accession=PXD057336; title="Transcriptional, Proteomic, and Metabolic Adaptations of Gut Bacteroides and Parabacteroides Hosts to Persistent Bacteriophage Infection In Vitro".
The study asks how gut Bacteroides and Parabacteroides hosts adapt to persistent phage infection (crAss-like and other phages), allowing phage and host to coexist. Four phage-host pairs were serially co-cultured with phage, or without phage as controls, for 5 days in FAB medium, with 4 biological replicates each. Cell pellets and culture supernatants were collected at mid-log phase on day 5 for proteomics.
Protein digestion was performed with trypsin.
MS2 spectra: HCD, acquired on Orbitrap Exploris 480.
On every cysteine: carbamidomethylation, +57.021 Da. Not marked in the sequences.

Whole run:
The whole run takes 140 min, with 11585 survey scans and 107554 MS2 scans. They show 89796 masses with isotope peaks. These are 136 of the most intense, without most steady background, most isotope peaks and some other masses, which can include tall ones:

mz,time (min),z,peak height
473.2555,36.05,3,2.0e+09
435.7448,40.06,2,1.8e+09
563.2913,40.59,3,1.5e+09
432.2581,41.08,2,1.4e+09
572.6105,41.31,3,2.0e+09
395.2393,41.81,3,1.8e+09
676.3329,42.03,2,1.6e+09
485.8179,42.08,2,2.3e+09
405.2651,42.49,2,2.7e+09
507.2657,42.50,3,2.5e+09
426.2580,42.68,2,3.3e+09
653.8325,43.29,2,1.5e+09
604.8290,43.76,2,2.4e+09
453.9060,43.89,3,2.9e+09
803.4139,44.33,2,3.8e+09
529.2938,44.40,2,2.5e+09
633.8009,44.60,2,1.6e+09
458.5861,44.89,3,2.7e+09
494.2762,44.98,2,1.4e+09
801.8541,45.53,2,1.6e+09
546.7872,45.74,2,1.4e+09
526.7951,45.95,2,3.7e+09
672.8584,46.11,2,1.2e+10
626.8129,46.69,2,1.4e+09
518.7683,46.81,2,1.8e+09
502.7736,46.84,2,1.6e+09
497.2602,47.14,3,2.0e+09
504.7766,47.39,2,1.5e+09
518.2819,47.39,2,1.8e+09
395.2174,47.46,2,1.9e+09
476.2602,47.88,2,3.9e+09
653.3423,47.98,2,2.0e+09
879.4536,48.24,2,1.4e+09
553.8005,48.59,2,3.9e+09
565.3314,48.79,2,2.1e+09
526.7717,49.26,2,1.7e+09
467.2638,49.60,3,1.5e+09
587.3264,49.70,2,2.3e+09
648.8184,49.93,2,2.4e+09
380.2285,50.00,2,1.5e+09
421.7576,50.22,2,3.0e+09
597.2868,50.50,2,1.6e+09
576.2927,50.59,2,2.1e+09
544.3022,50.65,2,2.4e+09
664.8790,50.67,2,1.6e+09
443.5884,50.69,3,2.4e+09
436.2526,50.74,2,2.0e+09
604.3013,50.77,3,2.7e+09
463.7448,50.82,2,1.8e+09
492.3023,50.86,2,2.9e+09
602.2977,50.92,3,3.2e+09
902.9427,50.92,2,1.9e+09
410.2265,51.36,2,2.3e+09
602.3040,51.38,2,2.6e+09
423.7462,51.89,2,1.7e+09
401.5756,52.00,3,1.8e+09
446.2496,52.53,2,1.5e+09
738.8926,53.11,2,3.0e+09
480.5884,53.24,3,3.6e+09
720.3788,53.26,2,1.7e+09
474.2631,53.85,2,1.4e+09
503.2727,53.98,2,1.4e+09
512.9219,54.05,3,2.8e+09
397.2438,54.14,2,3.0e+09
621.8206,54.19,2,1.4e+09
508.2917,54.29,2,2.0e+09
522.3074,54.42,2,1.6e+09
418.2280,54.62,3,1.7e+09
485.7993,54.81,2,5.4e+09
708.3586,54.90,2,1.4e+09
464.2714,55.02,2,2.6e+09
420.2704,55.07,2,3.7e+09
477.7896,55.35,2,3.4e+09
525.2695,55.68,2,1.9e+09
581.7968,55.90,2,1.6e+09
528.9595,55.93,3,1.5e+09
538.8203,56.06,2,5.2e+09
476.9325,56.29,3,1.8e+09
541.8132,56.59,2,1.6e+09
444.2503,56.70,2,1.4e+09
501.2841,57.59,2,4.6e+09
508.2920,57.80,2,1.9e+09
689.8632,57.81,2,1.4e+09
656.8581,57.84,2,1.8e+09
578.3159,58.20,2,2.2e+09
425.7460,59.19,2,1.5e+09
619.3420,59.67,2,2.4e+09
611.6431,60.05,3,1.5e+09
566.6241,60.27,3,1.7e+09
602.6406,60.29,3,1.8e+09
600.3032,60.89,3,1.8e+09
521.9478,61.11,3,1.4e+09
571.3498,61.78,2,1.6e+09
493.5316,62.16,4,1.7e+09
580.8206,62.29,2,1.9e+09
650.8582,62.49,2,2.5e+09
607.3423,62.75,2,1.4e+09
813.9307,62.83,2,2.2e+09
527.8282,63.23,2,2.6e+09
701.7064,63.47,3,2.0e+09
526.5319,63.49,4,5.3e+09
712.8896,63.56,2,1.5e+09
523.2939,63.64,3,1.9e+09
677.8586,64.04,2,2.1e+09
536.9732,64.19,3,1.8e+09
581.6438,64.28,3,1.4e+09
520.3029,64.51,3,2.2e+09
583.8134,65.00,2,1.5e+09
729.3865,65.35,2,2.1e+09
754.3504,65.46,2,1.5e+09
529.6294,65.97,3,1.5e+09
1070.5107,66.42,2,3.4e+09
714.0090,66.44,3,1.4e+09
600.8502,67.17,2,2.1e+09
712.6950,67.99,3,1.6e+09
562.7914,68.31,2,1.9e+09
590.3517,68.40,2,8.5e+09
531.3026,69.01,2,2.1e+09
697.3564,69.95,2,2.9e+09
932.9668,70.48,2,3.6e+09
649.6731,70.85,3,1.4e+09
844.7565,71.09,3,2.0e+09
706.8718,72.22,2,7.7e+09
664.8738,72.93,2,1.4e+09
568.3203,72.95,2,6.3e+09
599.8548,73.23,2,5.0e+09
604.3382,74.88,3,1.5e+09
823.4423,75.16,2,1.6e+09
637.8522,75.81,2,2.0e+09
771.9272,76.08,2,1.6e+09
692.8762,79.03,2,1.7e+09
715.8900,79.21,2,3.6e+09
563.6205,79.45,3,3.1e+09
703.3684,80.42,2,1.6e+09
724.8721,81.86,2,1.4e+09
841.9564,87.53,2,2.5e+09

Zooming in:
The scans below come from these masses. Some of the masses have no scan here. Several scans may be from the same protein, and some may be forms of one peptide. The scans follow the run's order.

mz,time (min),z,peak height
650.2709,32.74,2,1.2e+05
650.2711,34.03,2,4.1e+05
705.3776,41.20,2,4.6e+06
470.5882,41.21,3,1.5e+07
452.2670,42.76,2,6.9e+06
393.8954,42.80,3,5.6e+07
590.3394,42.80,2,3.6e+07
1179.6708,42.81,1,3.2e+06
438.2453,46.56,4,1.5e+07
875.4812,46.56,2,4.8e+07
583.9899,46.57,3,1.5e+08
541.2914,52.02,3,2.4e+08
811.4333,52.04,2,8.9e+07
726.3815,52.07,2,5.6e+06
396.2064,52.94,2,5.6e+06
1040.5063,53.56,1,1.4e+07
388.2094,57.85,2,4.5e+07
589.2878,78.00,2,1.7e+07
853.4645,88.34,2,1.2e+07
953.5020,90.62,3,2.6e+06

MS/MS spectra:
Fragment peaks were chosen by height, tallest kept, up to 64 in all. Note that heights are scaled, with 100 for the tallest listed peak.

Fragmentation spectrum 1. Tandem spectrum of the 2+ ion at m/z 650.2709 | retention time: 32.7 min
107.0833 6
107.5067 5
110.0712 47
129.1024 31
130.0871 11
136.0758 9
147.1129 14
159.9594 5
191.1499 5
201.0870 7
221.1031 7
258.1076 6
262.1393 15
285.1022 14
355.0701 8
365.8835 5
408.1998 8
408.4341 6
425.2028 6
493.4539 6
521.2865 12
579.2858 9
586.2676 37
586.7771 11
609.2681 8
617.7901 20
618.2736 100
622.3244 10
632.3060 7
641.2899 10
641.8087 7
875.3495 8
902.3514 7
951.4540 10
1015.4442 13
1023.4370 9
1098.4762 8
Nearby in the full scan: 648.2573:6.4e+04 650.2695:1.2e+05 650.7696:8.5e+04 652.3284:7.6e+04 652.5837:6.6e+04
Call: HM(+15.99)IM(+15.99)SNEYDK - high
Source protein: Na(+)-translocating NADH-quinone reductase subunit A (nqrA, A0A412NXR9, Bacteroides intestinalis)
Assigned peaks:
imm H 110.0712
y1-H2O 129.1024
y1-NH3 130.0871
imm Y 136.0758
y1 147.1129
b2-CH4SO 221.1031
y2 262.1393
b2 285.1022
y3 425.2028
prec-CH4SO^2 618.2736
b7 875.3495
y7 902.3514
y8 1015.4442
y9-CH4SO 1098.4762

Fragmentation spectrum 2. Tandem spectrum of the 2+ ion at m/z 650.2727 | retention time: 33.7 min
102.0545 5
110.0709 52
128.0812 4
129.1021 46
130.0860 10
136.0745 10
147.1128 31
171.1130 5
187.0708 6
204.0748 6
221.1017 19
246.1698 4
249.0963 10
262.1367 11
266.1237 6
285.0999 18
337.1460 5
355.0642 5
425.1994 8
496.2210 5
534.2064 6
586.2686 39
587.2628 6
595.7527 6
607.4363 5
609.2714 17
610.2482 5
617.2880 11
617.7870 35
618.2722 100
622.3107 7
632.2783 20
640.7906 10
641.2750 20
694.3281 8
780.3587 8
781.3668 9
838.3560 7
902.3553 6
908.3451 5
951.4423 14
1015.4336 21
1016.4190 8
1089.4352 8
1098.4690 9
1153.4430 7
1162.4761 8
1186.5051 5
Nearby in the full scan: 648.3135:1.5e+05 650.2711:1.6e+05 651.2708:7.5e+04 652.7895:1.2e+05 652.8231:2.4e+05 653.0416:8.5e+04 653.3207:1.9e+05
Same precursor as scan 1. The peaks in common include scan 1's b2, y1, y2, y3, y7 and y8.
Call: HM(+15.99)IM(+15.99)SNEYDK - high
Source protein: Na(+)-translocating NADH-quinone reductase subunit A (nqrA, A0A412NXR9, Bacteroides intestinalis)
Assigned peaks:
imm E 102.0545
imm H 110.0709
y1-H2O 129.1021
y1-NH3 130.0860
imm Y 136.0745
y1 147.1128
b2-CH4SO 221.1017
y2 262.1367
b2 285.0999
y3 425.1994
prec-CH4SO^2 618.2722
prec-H2O^2 641.2750
y7-CH4SO 838.3560
y7 902.3553
y8-CH4SO 951.4423
y8 1015.4336
y9-CH4SO 1098.4690
b9 1153.4430
y9 1162.4761

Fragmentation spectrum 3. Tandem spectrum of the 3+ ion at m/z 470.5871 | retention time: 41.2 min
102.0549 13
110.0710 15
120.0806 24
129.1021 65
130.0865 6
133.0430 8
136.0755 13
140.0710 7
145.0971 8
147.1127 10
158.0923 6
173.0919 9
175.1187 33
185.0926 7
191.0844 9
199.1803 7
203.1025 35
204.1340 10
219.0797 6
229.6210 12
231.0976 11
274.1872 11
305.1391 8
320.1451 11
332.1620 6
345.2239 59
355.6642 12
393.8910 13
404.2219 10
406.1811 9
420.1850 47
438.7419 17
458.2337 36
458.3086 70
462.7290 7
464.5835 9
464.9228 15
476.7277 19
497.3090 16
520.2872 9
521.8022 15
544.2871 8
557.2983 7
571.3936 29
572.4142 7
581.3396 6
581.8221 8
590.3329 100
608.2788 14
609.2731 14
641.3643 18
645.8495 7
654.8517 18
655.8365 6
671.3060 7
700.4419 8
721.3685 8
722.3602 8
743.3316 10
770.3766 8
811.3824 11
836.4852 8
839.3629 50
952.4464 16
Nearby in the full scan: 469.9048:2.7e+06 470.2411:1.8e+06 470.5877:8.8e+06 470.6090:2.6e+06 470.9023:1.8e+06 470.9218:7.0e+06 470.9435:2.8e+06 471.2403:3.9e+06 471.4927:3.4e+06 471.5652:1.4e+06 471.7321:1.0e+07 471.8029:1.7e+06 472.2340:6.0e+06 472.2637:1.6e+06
Call: TEHRDAEIIAVR - high
Source protein: START-like domain-containing protein (HMPREF2531_03812, A0A139KZL5, Bacteroides intestinalis)
Assigned peaks:
imm E 102.0549
imm H 110.0710
y1-NH3 158.0923
y1 175.1187
a2 203.1025
b2 231.0976
y2 274.1872
b5^2 320.1451
y3 345.2239
b6^2 355.6642
y10^3 393.8910
b7^2 420.1850
y4 458.3086
prec-H2O^3 464.5835
b8^2 476.7277
y9^2 521.8022
y5 571.3936
y10-NH3^2 581.8221
y10^2 590.3329
y11-H2O^2 645.8495
y11^2 654.8517
b7 839.3629
b8 952.4464

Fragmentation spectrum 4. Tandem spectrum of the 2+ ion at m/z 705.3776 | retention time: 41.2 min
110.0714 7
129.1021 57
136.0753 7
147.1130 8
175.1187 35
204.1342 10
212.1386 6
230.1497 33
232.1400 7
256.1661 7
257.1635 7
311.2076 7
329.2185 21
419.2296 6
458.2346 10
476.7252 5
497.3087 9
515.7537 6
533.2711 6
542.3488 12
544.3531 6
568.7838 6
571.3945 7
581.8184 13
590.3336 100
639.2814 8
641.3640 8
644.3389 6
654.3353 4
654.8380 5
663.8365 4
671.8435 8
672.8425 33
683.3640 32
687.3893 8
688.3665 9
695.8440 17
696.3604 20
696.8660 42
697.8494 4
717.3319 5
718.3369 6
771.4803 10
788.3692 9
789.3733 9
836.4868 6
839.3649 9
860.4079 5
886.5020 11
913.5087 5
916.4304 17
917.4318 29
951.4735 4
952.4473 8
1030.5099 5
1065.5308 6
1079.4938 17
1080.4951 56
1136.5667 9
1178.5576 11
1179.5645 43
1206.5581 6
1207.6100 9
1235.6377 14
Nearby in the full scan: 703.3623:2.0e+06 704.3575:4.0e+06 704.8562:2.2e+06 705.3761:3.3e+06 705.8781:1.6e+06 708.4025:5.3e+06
The same neutral mass as scan 3, at another charge and at about the same time. The peaks in common include scan 3's b7, b8, b8^2, y1, y5 and y10^2.
Call: TEHRDAEIIAVR - high
Source protein: START-like domain-containing protein (HMPREF2531_03812, A0A139KZL5, Bacteroides intestinalis)
Assigned peaks:
imm H 110.0714
y1 175.1187
y2-NH3 257.1635
b8^2 476.7252
b9^2 533.2711
b10^2 568.7838
y5 571.3945
y10-NH3^2 581.8184
y10^2 590.3336
b5 639.2814
prec-NH3^2 696.8660
y7 771.4803
b7 839.3649
y8 886.5020
b8 952.4473
b9 1065.5308
b10 1136.5667
b11 1235.6377

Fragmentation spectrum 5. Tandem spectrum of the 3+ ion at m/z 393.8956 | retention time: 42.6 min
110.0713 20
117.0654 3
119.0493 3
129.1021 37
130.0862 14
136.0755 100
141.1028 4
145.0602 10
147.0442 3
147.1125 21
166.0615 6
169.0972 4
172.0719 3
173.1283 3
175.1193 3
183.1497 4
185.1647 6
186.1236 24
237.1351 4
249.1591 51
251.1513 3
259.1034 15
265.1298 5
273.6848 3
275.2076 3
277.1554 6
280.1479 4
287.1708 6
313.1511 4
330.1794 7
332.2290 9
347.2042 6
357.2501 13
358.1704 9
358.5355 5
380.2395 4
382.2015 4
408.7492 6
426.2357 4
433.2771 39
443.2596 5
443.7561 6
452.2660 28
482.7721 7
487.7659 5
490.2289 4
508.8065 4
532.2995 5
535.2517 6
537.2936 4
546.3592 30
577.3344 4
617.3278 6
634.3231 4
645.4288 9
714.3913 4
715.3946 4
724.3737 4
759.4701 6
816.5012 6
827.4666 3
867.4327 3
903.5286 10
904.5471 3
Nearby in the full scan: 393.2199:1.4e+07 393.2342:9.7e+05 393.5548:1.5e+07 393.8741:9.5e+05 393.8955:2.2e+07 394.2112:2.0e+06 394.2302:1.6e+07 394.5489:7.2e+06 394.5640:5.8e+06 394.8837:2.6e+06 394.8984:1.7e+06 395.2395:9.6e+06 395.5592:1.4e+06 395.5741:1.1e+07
Call: YISGNVLTGKK - high
Source protein: Na(+)-translocating NADH-quinone reductase subunit A (nqrA, A0A412NXR9, Bacteroides intestinalis)
Assigned peaks:
int SG-CO 117.0654
y1-H2O 129.1021
y1-NH3 130.0862
imm Y 136.0755
int SG 145.0602
y1 147.1125
int GN 172.0719
int GK 186.1236
a2 249.1591
int SGN 259.1034
y5^2 273.6848
y2 275.2076
b2 277.1554
int TGK 287.1708
y3 332.2290
int SGNV 358.1704
y7^2 380.2395
y8^2 408.7492
y4 433.2771
y9-H2O^2 443.2596
y9-NH3^2 443.7561
y9^2 452.2660
y10^2 508.8065
b5 535.2517
y5 546.3592
b6 634.3231
y6 645.4288
y7 759.4701
y8 816.5012
y9 903.5286

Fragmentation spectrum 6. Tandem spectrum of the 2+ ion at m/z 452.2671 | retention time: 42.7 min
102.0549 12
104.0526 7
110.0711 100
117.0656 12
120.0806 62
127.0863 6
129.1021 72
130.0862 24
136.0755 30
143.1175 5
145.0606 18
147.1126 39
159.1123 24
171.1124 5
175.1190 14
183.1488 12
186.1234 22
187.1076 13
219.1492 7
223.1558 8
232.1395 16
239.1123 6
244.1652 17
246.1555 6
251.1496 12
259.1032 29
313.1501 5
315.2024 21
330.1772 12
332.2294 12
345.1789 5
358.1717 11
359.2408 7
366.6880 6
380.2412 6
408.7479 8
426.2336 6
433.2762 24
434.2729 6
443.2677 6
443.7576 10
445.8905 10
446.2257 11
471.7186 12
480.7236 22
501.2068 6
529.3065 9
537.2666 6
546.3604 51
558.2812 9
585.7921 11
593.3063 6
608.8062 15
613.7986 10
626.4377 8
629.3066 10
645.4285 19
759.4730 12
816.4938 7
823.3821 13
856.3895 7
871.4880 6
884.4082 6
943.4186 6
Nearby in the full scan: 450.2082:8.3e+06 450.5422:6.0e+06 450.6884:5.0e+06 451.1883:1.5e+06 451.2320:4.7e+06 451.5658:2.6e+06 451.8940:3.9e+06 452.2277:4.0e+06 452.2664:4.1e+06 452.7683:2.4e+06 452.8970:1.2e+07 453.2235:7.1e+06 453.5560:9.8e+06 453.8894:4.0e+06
Compared with scan 5, the neutral mass is about 276.15 Da lighter. Recurring here: that scan's y3, y4, y5, y6, y7, y7^2, y8 and y8^2. Moved by the same mass: scan 5's b5 to 259.1032 (b3 here), b6 to 358.1717 (b4 here).
Call: SGNVLTGKK - high
Source protein: Na(+)-translocating NADH-quinone reductase subunit A (nqrA, A0A412NXR9, Bacteroides intestinalis)
Assigned peaks:
a2 117.0656
y1-H2O 129.1021
y1-NH3 130.0862
b2 145.0606
y1 147.1126
b3 259.1032
y3-NH3 315.2024
a4 330.1772
y3 332.2294
b4 358.1717
y7^2 380.2412
y8^2 408.7479
y4 433.2762
prec-NH3^2 443.7576
y5 546.3604
y6 645.4285
y7 759.4730
y8 816.4938

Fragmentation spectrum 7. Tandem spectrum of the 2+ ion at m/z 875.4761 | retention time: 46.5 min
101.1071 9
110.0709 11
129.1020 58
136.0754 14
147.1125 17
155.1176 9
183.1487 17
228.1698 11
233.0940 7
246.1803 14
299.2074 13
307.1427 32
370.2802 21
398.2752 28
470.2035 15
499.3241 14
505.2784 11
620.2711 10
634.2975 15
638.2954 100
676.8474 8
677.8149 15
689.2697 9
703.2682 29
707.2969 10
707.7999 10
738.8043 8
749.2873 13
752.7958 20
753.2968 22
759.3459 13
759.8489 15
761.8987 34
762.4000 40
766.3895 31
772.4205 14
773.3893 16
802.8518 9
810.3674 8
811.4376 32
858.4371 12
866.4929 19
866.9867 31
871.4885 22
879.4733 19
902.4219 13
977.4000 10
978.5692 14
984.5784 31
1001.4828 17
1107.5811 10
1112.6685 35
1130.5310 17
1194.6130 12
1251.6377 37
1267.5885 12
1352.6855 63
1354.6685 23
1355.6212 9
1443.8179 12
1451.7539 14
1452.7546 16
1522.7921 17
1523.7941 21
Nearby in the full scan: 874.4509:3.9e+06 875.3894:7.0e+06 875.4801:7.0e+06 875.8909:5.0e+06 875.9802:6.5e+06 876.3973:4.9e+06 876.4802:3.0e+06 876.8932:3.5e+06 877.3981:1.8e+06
Call: KVAVTGSEVLKPAYCK - fairly high
Source protein: Na(+)-translocating NADH-quinone reductase subunit A (nqrA, A0A412NXR9, Bacteroides intestinalis)
Assigned peaks:
a1 101.1071
y1-H2O 129.1020
imm Y 136.0754
y1 147.1125
b2 228.1698
b3 299.2074
y2 307.1427
a4 370.2802
b4 398.2752
y3 470.2035
b5 499.3241
y5 638.2954
y12^2 676.8474
y14^2 761.8987
y14^2+i 762.4000
y6 766.3895
b8 772.4205
y15^2 811.4376
b9 871.4885
y7 879.4733
b10 984.5784
y9 1107.5811
b11 1112.6685
y10 1194.6130
y11 1251.6377
y12 1352.6855
b14 1443.8179
y13 1451.7539
y13+i 1452.7546
y14 1522.7921
y14+i 1523.7941
Probably co-isolated: MTYSHEVEHMCVVK (2+, m/z 875.39): b2 233.0940, y2 246.1803, y4 505.2784, b6 749.2873, y7 902.4219, b8 977.4000, y8 1001.4828, y9 1130.5310, y10 1267.5885

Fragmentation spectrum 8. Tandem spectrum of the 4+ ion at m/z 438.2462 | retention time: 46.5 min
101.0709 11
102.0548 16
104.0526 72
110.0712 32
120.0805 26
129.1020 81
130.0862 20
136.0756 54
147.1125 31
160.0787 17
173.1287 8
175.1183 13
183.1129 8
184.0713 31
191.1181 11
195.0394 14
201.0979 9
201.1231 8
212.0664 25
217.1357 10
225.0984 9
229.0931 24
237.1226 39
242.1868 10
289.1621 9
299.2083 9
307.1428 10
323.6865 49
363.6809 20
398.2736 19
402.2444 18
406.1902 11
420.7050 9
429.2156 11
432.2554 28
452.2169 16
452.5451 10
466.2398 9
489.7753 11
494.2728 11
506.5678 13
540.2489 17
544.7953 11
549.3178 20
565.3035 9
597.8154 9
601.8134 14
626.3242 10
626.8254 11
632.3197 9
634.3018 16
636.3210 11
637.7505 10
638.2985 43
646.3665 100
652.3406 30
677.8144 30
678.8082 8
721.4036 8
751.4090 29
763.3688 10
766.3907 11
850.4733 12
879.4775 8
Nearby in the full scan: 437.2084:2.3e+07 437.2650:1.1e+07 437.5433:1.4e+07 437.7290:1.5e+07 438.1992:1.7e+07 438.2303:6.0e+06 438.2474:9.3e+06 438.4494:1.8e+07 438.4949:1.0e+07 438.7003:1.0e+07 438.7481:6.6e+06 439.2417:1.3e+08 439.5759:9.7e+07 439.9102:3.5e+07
Same neutral mass as scan 7, at another charge and at about the same time. Recurring here: scan 7's b3, b4, y1, y2, y5, y6 and y7.
Call: KVAVTGSEVLKPAYCK - high
Source protein: Na(+)-translocating NADH-quinone reductase subunit A (nqrA, A0A412NXR9, Bacteroides intestinalis)
Assigned peaks:
imm E 102.0548
y1-H2O 129.1020
y1-NH3 130.0862
imm Y 136.0756
y1 147.1125
b3 299.2083
y2 307.1428
b4 398.2736
y8^2 489.7753
y10^2 597.8154
y11^2 626.3242
y11^2+i 626.8254
y5 638.2985
y6 766.3907
y7 879.4775
Probably co-isolated: LNTHVVGYSAVR (3+, m/z 439.24): y1 175.1183, y4 432.2554, b4 466.2398, y6 652.3406, b7 721.4036, y7 751.4090, y8 850.4733

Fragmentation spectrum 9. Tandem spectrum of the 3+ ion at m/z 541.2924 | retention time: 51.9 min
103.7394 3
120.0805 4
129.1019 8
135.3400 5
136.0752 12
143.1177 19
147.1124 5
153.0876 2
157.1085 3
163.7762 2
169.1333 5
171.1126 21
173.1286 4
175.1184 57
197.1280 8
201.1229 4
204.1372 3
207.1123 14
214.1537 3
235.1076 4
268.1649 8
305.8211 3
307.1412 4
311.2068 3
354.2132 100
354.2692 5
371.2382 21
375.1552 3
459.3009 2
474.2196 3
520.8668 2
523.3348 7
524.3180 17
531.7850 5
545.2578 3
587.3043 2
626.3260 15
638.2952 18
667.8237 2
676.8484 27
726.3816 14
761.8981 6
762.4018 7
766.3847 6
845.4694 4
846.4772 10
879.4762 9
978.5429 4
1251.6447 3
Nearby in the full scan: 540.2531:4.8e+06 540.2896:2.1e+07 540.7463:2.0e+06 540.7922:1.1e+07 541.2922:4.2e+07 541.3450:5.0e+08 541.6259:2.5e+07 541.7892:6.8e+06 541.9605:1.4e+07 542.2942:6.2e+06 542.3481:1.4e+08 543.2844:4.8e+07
Against scan 7, the neutral mass is about 128.08 Da lighter. Recurring here: scan 7's y1, y2, y5, y6, y7, y11, y12^2 and y14^2.
Call: VAVTGSEVLKPAYCK - high
Source protein: Na(+)-translocating NADH-quinone reductase subunit A (nqrA, A0A412NXR9, Bacteroides intestinalis)
Assigned peaks:
y1-H2O 129.1019
imm Y 136.0752
a2 143.1177
y1 147.1124
b2 171.1126
y2 307.1412
y11^2 626.3260
y5 638.2952
y12^2 676.8484
y13^2 726.3816
y14^2 761.8981
y14^2+i 762.4018
y6 766.3847
y7 879.4762
y8 978.5429
y11 1251.6447

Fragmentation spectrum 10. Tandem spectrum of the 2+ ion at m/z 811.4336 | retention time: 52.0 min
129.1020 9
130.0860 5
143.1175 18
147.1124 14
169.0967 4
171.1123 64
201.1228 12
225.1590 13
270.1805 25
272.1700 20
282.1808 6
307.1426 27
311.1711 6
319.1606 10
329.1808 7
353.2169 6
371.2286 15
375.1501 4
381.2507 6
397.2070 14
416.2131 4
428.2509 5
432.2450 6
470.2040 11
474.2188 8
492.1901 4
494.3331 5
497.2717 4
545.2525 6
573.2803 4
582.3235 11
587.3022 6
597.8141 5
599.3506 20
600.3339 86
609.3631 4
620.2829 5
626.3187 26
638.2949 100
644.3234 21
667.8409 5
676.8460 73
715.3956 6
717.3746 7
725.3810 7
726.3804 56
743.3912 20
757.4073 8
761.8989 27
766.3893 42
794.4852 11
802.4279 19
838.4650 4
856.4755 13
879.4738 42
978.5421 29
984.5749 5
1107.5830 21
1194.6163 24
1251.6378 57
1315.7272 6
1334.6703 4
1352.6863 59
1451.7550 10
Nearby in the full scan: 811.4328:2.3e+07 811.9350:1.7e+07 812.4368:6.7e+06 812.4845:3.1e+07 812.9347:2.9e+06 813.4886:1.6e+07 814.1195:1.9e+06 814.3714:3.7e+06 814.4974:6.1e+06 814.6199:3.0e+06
The same neutral mass as scan 9, in a different charge state and at about the same time. Recurring here: scan 9's y6, y7, y8, y11, y11^2, y12^2, y13^2 and y14^2.
Call: VAVTGSEVLKPAYCK - high
Source protein: Na(+)-translocating NADH-quinone reductase subunit A (nqrA, A0A412NXR9, Bacteroides intestinalis)
Assigned peaks:
y1-H2O 129.1020
y1-NH3 130.0860
a2 143.1175
y1 147.1124
int PA 169.0967
b2 171.1123
int VT 201.1228
b3 270.1805
y2 307.1426
int AVTG 329.1808
b4-H2O 353.2169
b4 371.2286
int TGSE 375.1501
b5 428.2509
y3 470.2040
int PAYC 492.1901
b6-H2O 497.2717
y10^2 597.8141
y11^2 626.3187
y5 638.2949
b7 644.3234
y12-H2O^2 667.8409
y12^2 676.8460
a8 715.3956
y13-H2O^2 717.3746
b8-H2O 725.3810
y13^2 726.3804
b8 743.3912
y14^2 761.8989
y6 766.3893
prec-H2O^2 802.4279
b9-H2O 838.4650
b9 856.4755
y7 879.4738
y8 978.5421
b10 984.5749
y9 1107.5830
y10 1194.6163
y11 1251.6378
b13 1315.7272
y12-H2O 1334.6703
y12 1352.6863
y13 1451.7550

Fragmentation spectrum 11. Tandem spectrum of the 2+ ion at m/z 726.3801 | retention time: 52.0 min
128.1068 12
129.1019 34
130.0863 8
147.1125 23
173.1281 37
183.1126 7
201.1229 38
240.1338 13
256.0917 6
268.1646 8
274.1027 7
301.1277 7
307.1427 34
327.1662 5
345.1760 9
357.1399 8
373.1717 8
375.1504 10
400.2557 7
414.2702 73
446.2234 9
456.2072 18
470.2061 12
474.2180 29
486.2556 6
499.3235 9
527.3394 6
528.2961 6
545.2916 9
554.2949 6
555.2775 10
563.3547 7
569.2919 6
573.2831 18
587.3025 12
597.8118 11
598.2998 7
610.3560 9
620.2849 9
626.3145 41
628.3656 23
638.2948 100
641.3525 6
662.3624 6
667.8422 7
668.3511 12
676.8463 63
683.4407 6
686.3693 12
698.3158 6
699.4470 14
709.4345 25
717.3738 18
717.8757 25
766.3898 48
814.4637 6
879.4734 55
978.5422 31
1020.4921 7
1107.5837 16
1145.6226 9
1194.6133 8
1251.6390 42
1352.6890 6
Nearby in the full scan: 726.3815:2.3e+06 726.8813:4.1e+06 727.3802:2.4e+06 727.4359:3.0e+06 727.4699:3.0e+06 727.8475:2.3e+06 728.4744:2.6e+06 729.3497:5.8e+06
Against scan 10, the neutral mass is about 170.11 Da lighter. The peaks in common include that scan's y7, y8, y9, y10, y10^2, y11, y12 and y12^2. Shifted by that mass: scan 10's b4 to 201.1229 (b2 here), b7 to 474.2180 (b5 here), b8 to 573.2831 (b6 here), b9 to 686.3693 (b7 here), b10 to 814.4637 (b8 here).
Call: VTGSEVLKPAYCK - high
Source protein: Na(+)-translocating NADH-quinone reductase subunit A (nqrA, A0A412NXR9, Bacteroides intestinalis)
Assigned peaks:
y1-H2O 129.1019
y1-NH3 130.0863
y1 147.1125
a2 173.1281
b2-H2O 183.1126
b2 201.1229
b3-H2O 240.1338
int GSE-H2O 256.0917
int GSE 274.1027
y2 307.1427
b4-H2O 327.1662
b4 345.1760
int GSEV 373.1717
int TGSE 375.1504
a5 446.2234
b5-H2O 456.2072
y3 470.2061
b5 474.2180
y9-H2O^2 545.2916
y9^2 554.2949
b6-H2O 555.2775
b6 573.2831
y10^2 597.8118
y5 638.2948
y12-H2O^2 667.8422
y12^2 676.8463
b7 686.3693
prec-H2O^2 717.3738
prec-H2O^2+i 717.8757
y6 766.3898
b8 814.4637
y7 879.4734
y8 978.5422
y9 1107.5837
b11 1145.6226
y10 1194.6133
y11 1251.6390
y12 1352.6890

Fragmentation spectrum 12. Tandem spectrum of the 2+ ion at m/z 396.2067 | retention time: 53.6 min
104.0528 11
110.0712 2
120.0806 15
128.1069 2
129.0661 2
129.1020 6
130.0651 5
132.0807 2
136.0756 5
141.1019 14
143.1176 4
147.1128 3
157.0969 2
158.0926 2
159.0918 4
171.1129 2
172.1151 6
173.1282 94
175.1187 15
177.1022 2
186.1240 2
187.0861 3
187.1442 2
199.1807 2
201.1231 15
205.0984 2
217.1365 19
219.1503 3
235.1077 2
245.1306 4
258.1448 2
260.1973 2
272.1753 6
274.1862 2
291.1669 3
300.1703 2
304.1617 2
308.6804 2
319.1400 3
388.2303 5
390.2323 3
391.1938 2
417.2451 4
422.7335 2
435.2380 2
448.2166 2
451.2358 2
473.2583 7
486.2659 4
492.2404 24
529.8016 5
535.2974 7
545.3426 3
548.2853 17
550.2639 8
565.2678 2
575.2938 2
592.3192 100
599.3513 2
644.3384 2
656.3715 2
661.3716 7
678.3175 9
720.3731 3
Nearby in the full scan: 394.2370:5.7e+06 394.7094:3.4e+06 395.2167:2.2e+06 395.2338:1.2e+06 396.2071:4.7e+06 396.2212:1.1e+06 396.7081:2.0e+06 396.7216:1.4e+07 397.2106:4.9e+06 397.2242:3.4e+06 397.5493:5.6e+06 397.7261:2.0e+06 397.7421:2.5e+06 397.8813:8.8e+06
Call: AGLDM(+15.99)LR - fairly high
Source protein: Na(+)-translocating NADH-quinone reductase subunit A (nqrA, A0A412NXR9, Bacteroides intestinalis)
Assigned peaks:
imm M 104.0528
b2 129.0661
y1-NH3 158.0926
y1 175.1187
y3 435.2380
y4-CH4SO 486.2659
y4 550.2639
y5-CH4SO 599.3513
y6-CH4SO 656.3715
y6 720.3731

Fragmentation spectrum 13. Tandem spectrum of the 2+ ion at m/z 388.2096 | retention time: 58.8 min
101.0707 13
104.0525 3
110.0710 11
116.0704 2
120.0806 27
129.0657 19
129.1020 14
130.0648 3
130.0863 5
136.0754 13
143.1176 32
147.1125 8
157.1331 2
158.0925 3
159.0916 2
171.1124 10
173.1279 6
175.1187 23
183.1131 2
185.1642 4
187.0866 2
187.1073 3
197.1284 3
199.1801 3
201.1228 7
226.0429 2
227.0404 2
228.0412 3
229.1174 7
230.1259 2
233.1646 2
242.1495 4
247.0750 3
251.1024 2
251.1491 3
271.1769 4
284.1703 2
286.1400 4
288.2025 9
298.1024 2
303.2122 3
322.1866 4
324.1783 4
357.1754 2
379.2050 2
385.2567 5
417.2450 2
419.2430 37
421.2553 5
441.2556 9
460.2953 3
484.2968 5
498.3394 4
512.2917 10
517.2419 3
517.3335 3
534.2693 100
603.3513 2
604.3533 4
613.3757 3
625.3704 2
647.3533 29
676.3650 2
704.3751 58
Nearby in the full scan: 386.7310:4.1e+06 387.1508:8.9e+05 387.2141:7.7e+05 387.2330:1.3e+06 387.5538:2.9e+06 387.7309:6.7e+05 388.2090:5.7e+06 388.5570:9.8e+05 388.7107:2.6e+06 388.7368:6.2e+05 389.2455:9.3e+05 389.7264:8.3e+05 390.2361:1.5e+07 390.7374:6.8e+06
Compared with scan 12, this peptide measures about 15.99 Da lighter. The peaks in common include scan 12's b2 and y1. Moved by the same mass: scan 12's y3 to 419.2430, y4 to 534.2693, y6 to 704.3751.
Call: AGLDMLR - high
Source protein: Na(+)-translocating NADH-quinone reductase subunit A (nqrA, A0A412NXR9, Bacteroides intestinalis)
Assigned peaks:
a2 101.0707
imm M 104.0525
b2 129.0657
int GL-CO 143.1176
y1-NH3 158.0925
int GL 171.1124
y1 175.1187
int LD-CO 201.1228
int LD 229.1174
b3 242.1495
int DM 247.0750
y2-NH3 271.1769
int GLD 286.1400
y2 288.2025
y5^2 324.1783
b4 357.1754
prec-H2O^2 379.2050
y3 419.2430
y4-NH3 517.2419
y4 534.2693
y5 647.3533
y6 704.3751

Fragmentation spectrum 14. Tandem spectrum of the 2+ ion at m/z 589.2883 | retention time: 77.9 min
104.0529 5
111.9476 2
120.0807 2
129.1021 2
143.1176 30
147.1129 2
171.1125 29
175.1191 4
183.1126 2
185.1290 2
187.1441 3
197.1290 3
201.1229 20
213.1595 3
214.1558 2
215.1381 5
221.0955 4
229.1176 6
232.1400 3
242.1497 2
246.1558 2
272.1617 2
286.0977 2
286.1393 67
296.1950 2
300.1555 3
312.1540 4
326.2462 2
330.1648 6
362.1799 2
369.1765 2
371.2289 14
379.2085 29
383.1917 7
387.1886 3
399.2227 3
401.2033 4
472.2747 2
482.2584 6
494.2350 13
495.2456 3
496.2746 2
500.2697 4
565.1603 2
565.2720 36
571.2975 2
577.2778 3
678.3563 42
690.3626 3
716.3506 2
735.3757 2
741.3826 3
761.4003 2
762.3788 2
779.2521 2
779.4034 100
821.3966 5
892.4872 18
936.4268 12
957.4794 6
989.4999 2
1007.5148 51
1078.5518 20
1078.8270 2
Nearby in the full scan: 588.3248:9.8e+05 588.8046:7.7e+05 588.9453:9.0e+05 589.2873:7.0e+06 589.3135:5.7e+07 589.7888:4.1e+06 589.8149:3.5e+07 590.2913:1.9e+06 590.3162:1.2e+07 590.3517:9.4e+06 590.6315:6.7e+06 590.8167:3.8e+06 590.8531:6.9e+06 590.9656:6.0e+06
Compared with scan 13, the neutral mass is about 402.16 Da heavier. Recurring here: scan 13's b3. Moved by the same mass: that scan's y1 to 577.2778 (y5 here), y2 to 690.3626 (y6 here), y3 to 821.3966 (y7 here), y4 to 936.4268 (y8 here).
Call: AGLDMLRAEMA - fairly high
Source protein: Na(+)-translocating NADH-quinone reductase subunit A (nqrA, A0A412NXR9, Bacteroides intestinalis)
Assigned peaks:
imm M 104.0529
a3 214.1558
y2 221.0955
b3 242.1497
b7^2 379.2085
y5 577.2778
y6 690.3626
y7 821.3966
y8 936.4268
b9 957.4794

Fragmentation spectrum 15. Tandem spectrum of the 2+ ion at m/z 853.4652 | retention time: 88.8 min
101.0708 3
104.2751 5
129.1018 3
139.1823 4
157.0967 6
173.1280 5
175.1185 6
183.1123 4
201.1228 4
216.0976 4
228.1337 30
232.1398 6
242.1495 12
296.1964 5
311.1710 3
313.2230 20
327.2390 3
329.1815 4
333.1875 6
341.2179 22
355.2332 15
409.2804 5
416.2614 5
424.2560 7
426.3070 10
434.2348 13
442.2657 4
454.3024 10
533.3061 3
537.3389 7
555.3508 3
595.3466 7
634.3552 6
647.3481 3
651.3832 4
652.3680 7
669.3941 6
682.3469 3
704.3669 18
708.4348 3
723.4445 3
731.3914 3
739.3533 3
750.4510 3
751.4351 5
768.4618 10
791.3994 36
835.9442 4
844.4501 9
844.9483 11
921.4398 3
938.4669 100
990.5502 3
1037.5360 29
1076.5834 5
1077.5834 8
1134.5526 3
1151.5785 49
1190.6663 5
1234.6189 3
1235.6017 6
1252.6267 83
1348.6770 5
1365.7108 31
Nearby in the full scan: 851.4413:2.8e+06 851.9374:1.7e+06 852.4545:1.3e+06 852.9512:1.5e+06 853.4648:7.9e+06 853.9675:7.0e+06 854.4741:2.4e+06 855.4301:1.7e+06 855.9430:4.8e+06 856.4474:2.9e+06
Call: VGALLTNVFSGNVTTGR - high
Source protein: Na(+)-translocating NADH-quinone reductase subunit A (nqrA, A0A412NXR9, Bacteroides intestinalis)
Assigned peaks:
a2 129.1018
b2 157.0967
int VT-CO 173.1280
y1 175.1185
int VT-H2O 183.1123
int VT 201.1228
int TN 216.0976
b3 228.1337
y2 232.1398
int GAL 242.1495
int LTN-H2O 311.1710
a4 313.2230
int LTN 329.1815
y3 333.1875
b4 341.2179
int GALL 355.2332
a5 426.3070
y4 434.2348
int LLTN 442.2657
b5 454.3024
y5 533.3061
b6-H2O 537.3389
b6 555.3508
y6 647.3481
b7-H2O 651.3832
b7-NH3 652.3680
b7 669.3941
y7 704.3669
y14-NH3^2 731.3914
b8-H2O 750.4510
b8-NH3 751.4351
b8 768.4618
y8 791.3994
prec-NH3^2 844.9483
y9-NH3 921.4398
y9 938.4669
y10 1037.5360
y11-NH3 1134.5526
y11 1151.5785
y12-H2O 1234.6189
y12-NH3 1235.6017
y12 1252.6267
y13-NH3 1348.6770
y13 1365.7108

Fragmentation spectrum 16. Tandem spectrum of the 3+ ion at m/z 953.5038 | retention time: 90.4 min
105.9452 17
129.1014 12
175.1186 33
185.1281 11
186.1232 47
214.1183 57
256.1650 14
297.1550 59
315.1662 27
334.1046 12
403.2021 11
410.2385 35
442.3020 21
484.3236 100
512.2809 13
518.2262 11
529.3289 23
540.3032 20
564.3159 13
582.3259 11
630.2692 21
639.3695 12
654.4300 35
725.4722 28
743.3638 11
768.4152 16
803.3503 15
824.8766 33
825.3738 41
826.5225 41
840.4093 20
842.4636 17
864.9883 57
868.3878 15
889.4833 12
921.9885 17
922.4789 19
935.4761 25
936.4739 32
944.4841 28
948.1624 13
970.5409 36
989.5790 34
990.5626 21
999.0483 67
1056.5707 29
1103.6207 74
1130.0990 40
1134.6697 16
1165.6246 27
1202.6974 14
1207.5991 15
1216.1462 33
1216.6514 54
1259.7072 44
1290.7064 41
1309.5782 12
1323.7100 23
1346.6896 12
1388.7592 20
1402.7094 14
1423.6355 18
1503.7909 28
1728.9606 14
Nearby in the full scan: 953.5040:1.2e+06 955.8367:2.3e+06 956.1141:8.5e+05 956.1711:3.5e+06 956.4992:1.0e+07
Call: NVTITAFDGPNPAGNVGVQINHISPVVK - fairly high
Source protein: Na(+)-translocating NADH-quinone reductase subunit A (nqrA, A0A412NXR9, Bacteroides intestinalis)
Assigned peaks:
y1-H2O 129.1014
a2 186.1232
b2 214.1183
y5-H2O^2 256.1650
b3-H2O 297.1550
b3 315.1662
b4-H2O 410.2385
y4 442.3020
b5-NH3 512.2809
y5 529.3289
b6-H2O 582.3259
y17^2 864.9883
y19^2 970.5409
y9-NH3 989.5790
y20^2 999.0483
y21^2 1056.5707
y22^2 1130.0990
y10 1134.6697
y23^2 1165.6246
y24^2 1216.1462
y24^2+i 1216.6514
y17 1728.9606

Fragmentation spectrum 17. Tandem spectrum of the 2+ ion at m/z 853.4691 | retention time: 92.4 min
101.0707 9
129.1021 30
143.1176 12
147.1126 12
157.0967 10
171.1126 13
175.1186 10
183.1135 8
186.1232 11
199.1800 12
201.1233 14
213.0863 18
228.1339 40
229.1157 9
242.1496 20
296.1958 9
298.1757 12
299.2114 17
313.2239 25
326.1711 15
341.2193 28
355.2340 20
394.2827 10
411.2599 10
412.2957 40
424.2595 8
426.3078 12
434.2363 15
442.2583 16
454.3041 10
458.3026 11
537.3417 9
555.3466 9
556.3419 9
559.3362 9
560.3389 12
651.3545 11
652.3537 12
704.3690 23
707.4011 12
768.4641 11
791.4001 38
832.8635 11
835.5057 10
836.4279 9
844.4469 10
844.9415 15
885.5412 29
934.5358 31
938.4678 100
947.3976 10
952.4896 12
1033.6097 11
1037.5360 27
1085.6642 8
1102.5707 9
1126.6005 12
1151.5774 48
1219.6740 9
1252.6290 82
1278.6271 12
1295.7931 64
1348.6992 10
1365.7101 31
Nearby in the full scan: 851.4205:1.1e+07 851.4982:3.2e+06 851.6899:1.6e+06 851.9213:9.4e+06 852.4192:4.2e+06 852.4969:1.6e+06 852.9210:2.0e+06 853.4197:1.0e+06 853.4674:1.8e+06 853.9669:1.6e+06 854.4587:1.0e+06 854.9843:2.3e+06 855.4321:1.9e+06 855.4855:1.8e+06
Same precursor as scan 15, but 4 min later. Recurring here: scan 15's y4, y7, y8, y9, y10, y11, y12 and y13.
Call: VGALLTNVFSGNVTTGR - high
Source protein: Na(+)-translocating NADH-quinone reductase subunit A (nqrA, A0A412NXR9, Bacteroides intestinalis)
Assigned peaks:
a2 129.1021
b2 157.0967
y1 175.1186
int VT-H2O 183.1135
int VT 201.1233
b3 228.1339
int GAL 242.1496
a4 313.2239
b4 341.2193
int GALL 355.2340
a5 426.3078
y4 434.2363
b5 454.3041
b6-H2O 537.3417
b6 555.3466
y7 704.3690
b8 768.4641
y8 791.4001
prec-NH3^2 844.9415
y9 938.4678
y10 1037.5360
y11 1151.5774
y12 1252.6290
y13 1365.7101

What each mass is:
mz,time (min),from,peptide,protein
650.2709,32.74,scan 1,HM(+15.99)IM(+15.99)SNEYDK,nqrA
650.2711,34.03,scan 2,HM(+15.99)IM(+15.99)SNEYDK,nqrA
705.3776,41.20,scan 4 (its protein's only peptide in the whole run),TEHRDAEIIAVR,START-like domain-containing protein (A0A139KZL5) (rests on one peptide)
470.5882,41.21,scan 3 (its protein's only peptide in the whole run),TEHRDAEIIAVR,START-like domain-containing protein (A0A139KZL5) (rests on one peptide)
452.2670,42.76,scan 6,SGNVLTGKK,nqrA
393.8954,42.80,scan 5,YISGNVLTGKK,nqrA
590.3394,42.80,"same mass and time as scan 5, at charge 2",YISGNVLTGKK,nqrA
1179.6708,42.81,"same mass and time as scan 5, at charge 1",YISGNVLTGKK,nqrA
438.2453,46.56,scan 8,KVAVTGSEVLKPAYCK,nqrA
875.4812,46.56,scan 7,KVAVTGSEVLKPAYCK,nqrA
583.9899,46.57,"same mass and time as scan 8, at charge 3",KVAVTGSEVLKPAYCK,nqrA
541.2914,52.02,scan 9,VAVTGSEVLKPAYCK,nqrA
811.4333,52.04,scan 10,VAVTGSEVLKPAYCK,nqrA
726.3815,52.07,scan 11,VTGSEVLKPAYCK,nqrA
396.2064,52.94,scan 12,AGLDM(+15.99)LR,nqrA
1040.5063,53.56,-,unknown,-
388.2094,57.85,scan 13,AGLDMLR,nqrA
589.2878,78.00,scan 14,AGLDMLRAEMA,nqrA
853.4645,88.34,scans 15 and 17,VGALLTNVFSGNVTTGR,nqrA
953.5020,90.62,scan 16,NVTITAFDGPNPAGNVGVQINHISPVVK,nqrA

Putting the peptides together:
- Scans 1, 2, 5, 6, 7, 8, 9, 10, 11, 12, 13, 14, 15, 16 and 17: 10 peptides of Na(+)-translocating NADH-quinone reductase subunit A (nqrA, A0A412NXR9, Bacteroides intestinalis). These scans cover residues 206-233, 262-277, 280-296, 300-310, 376-385 and 440-450 of its 450 residues.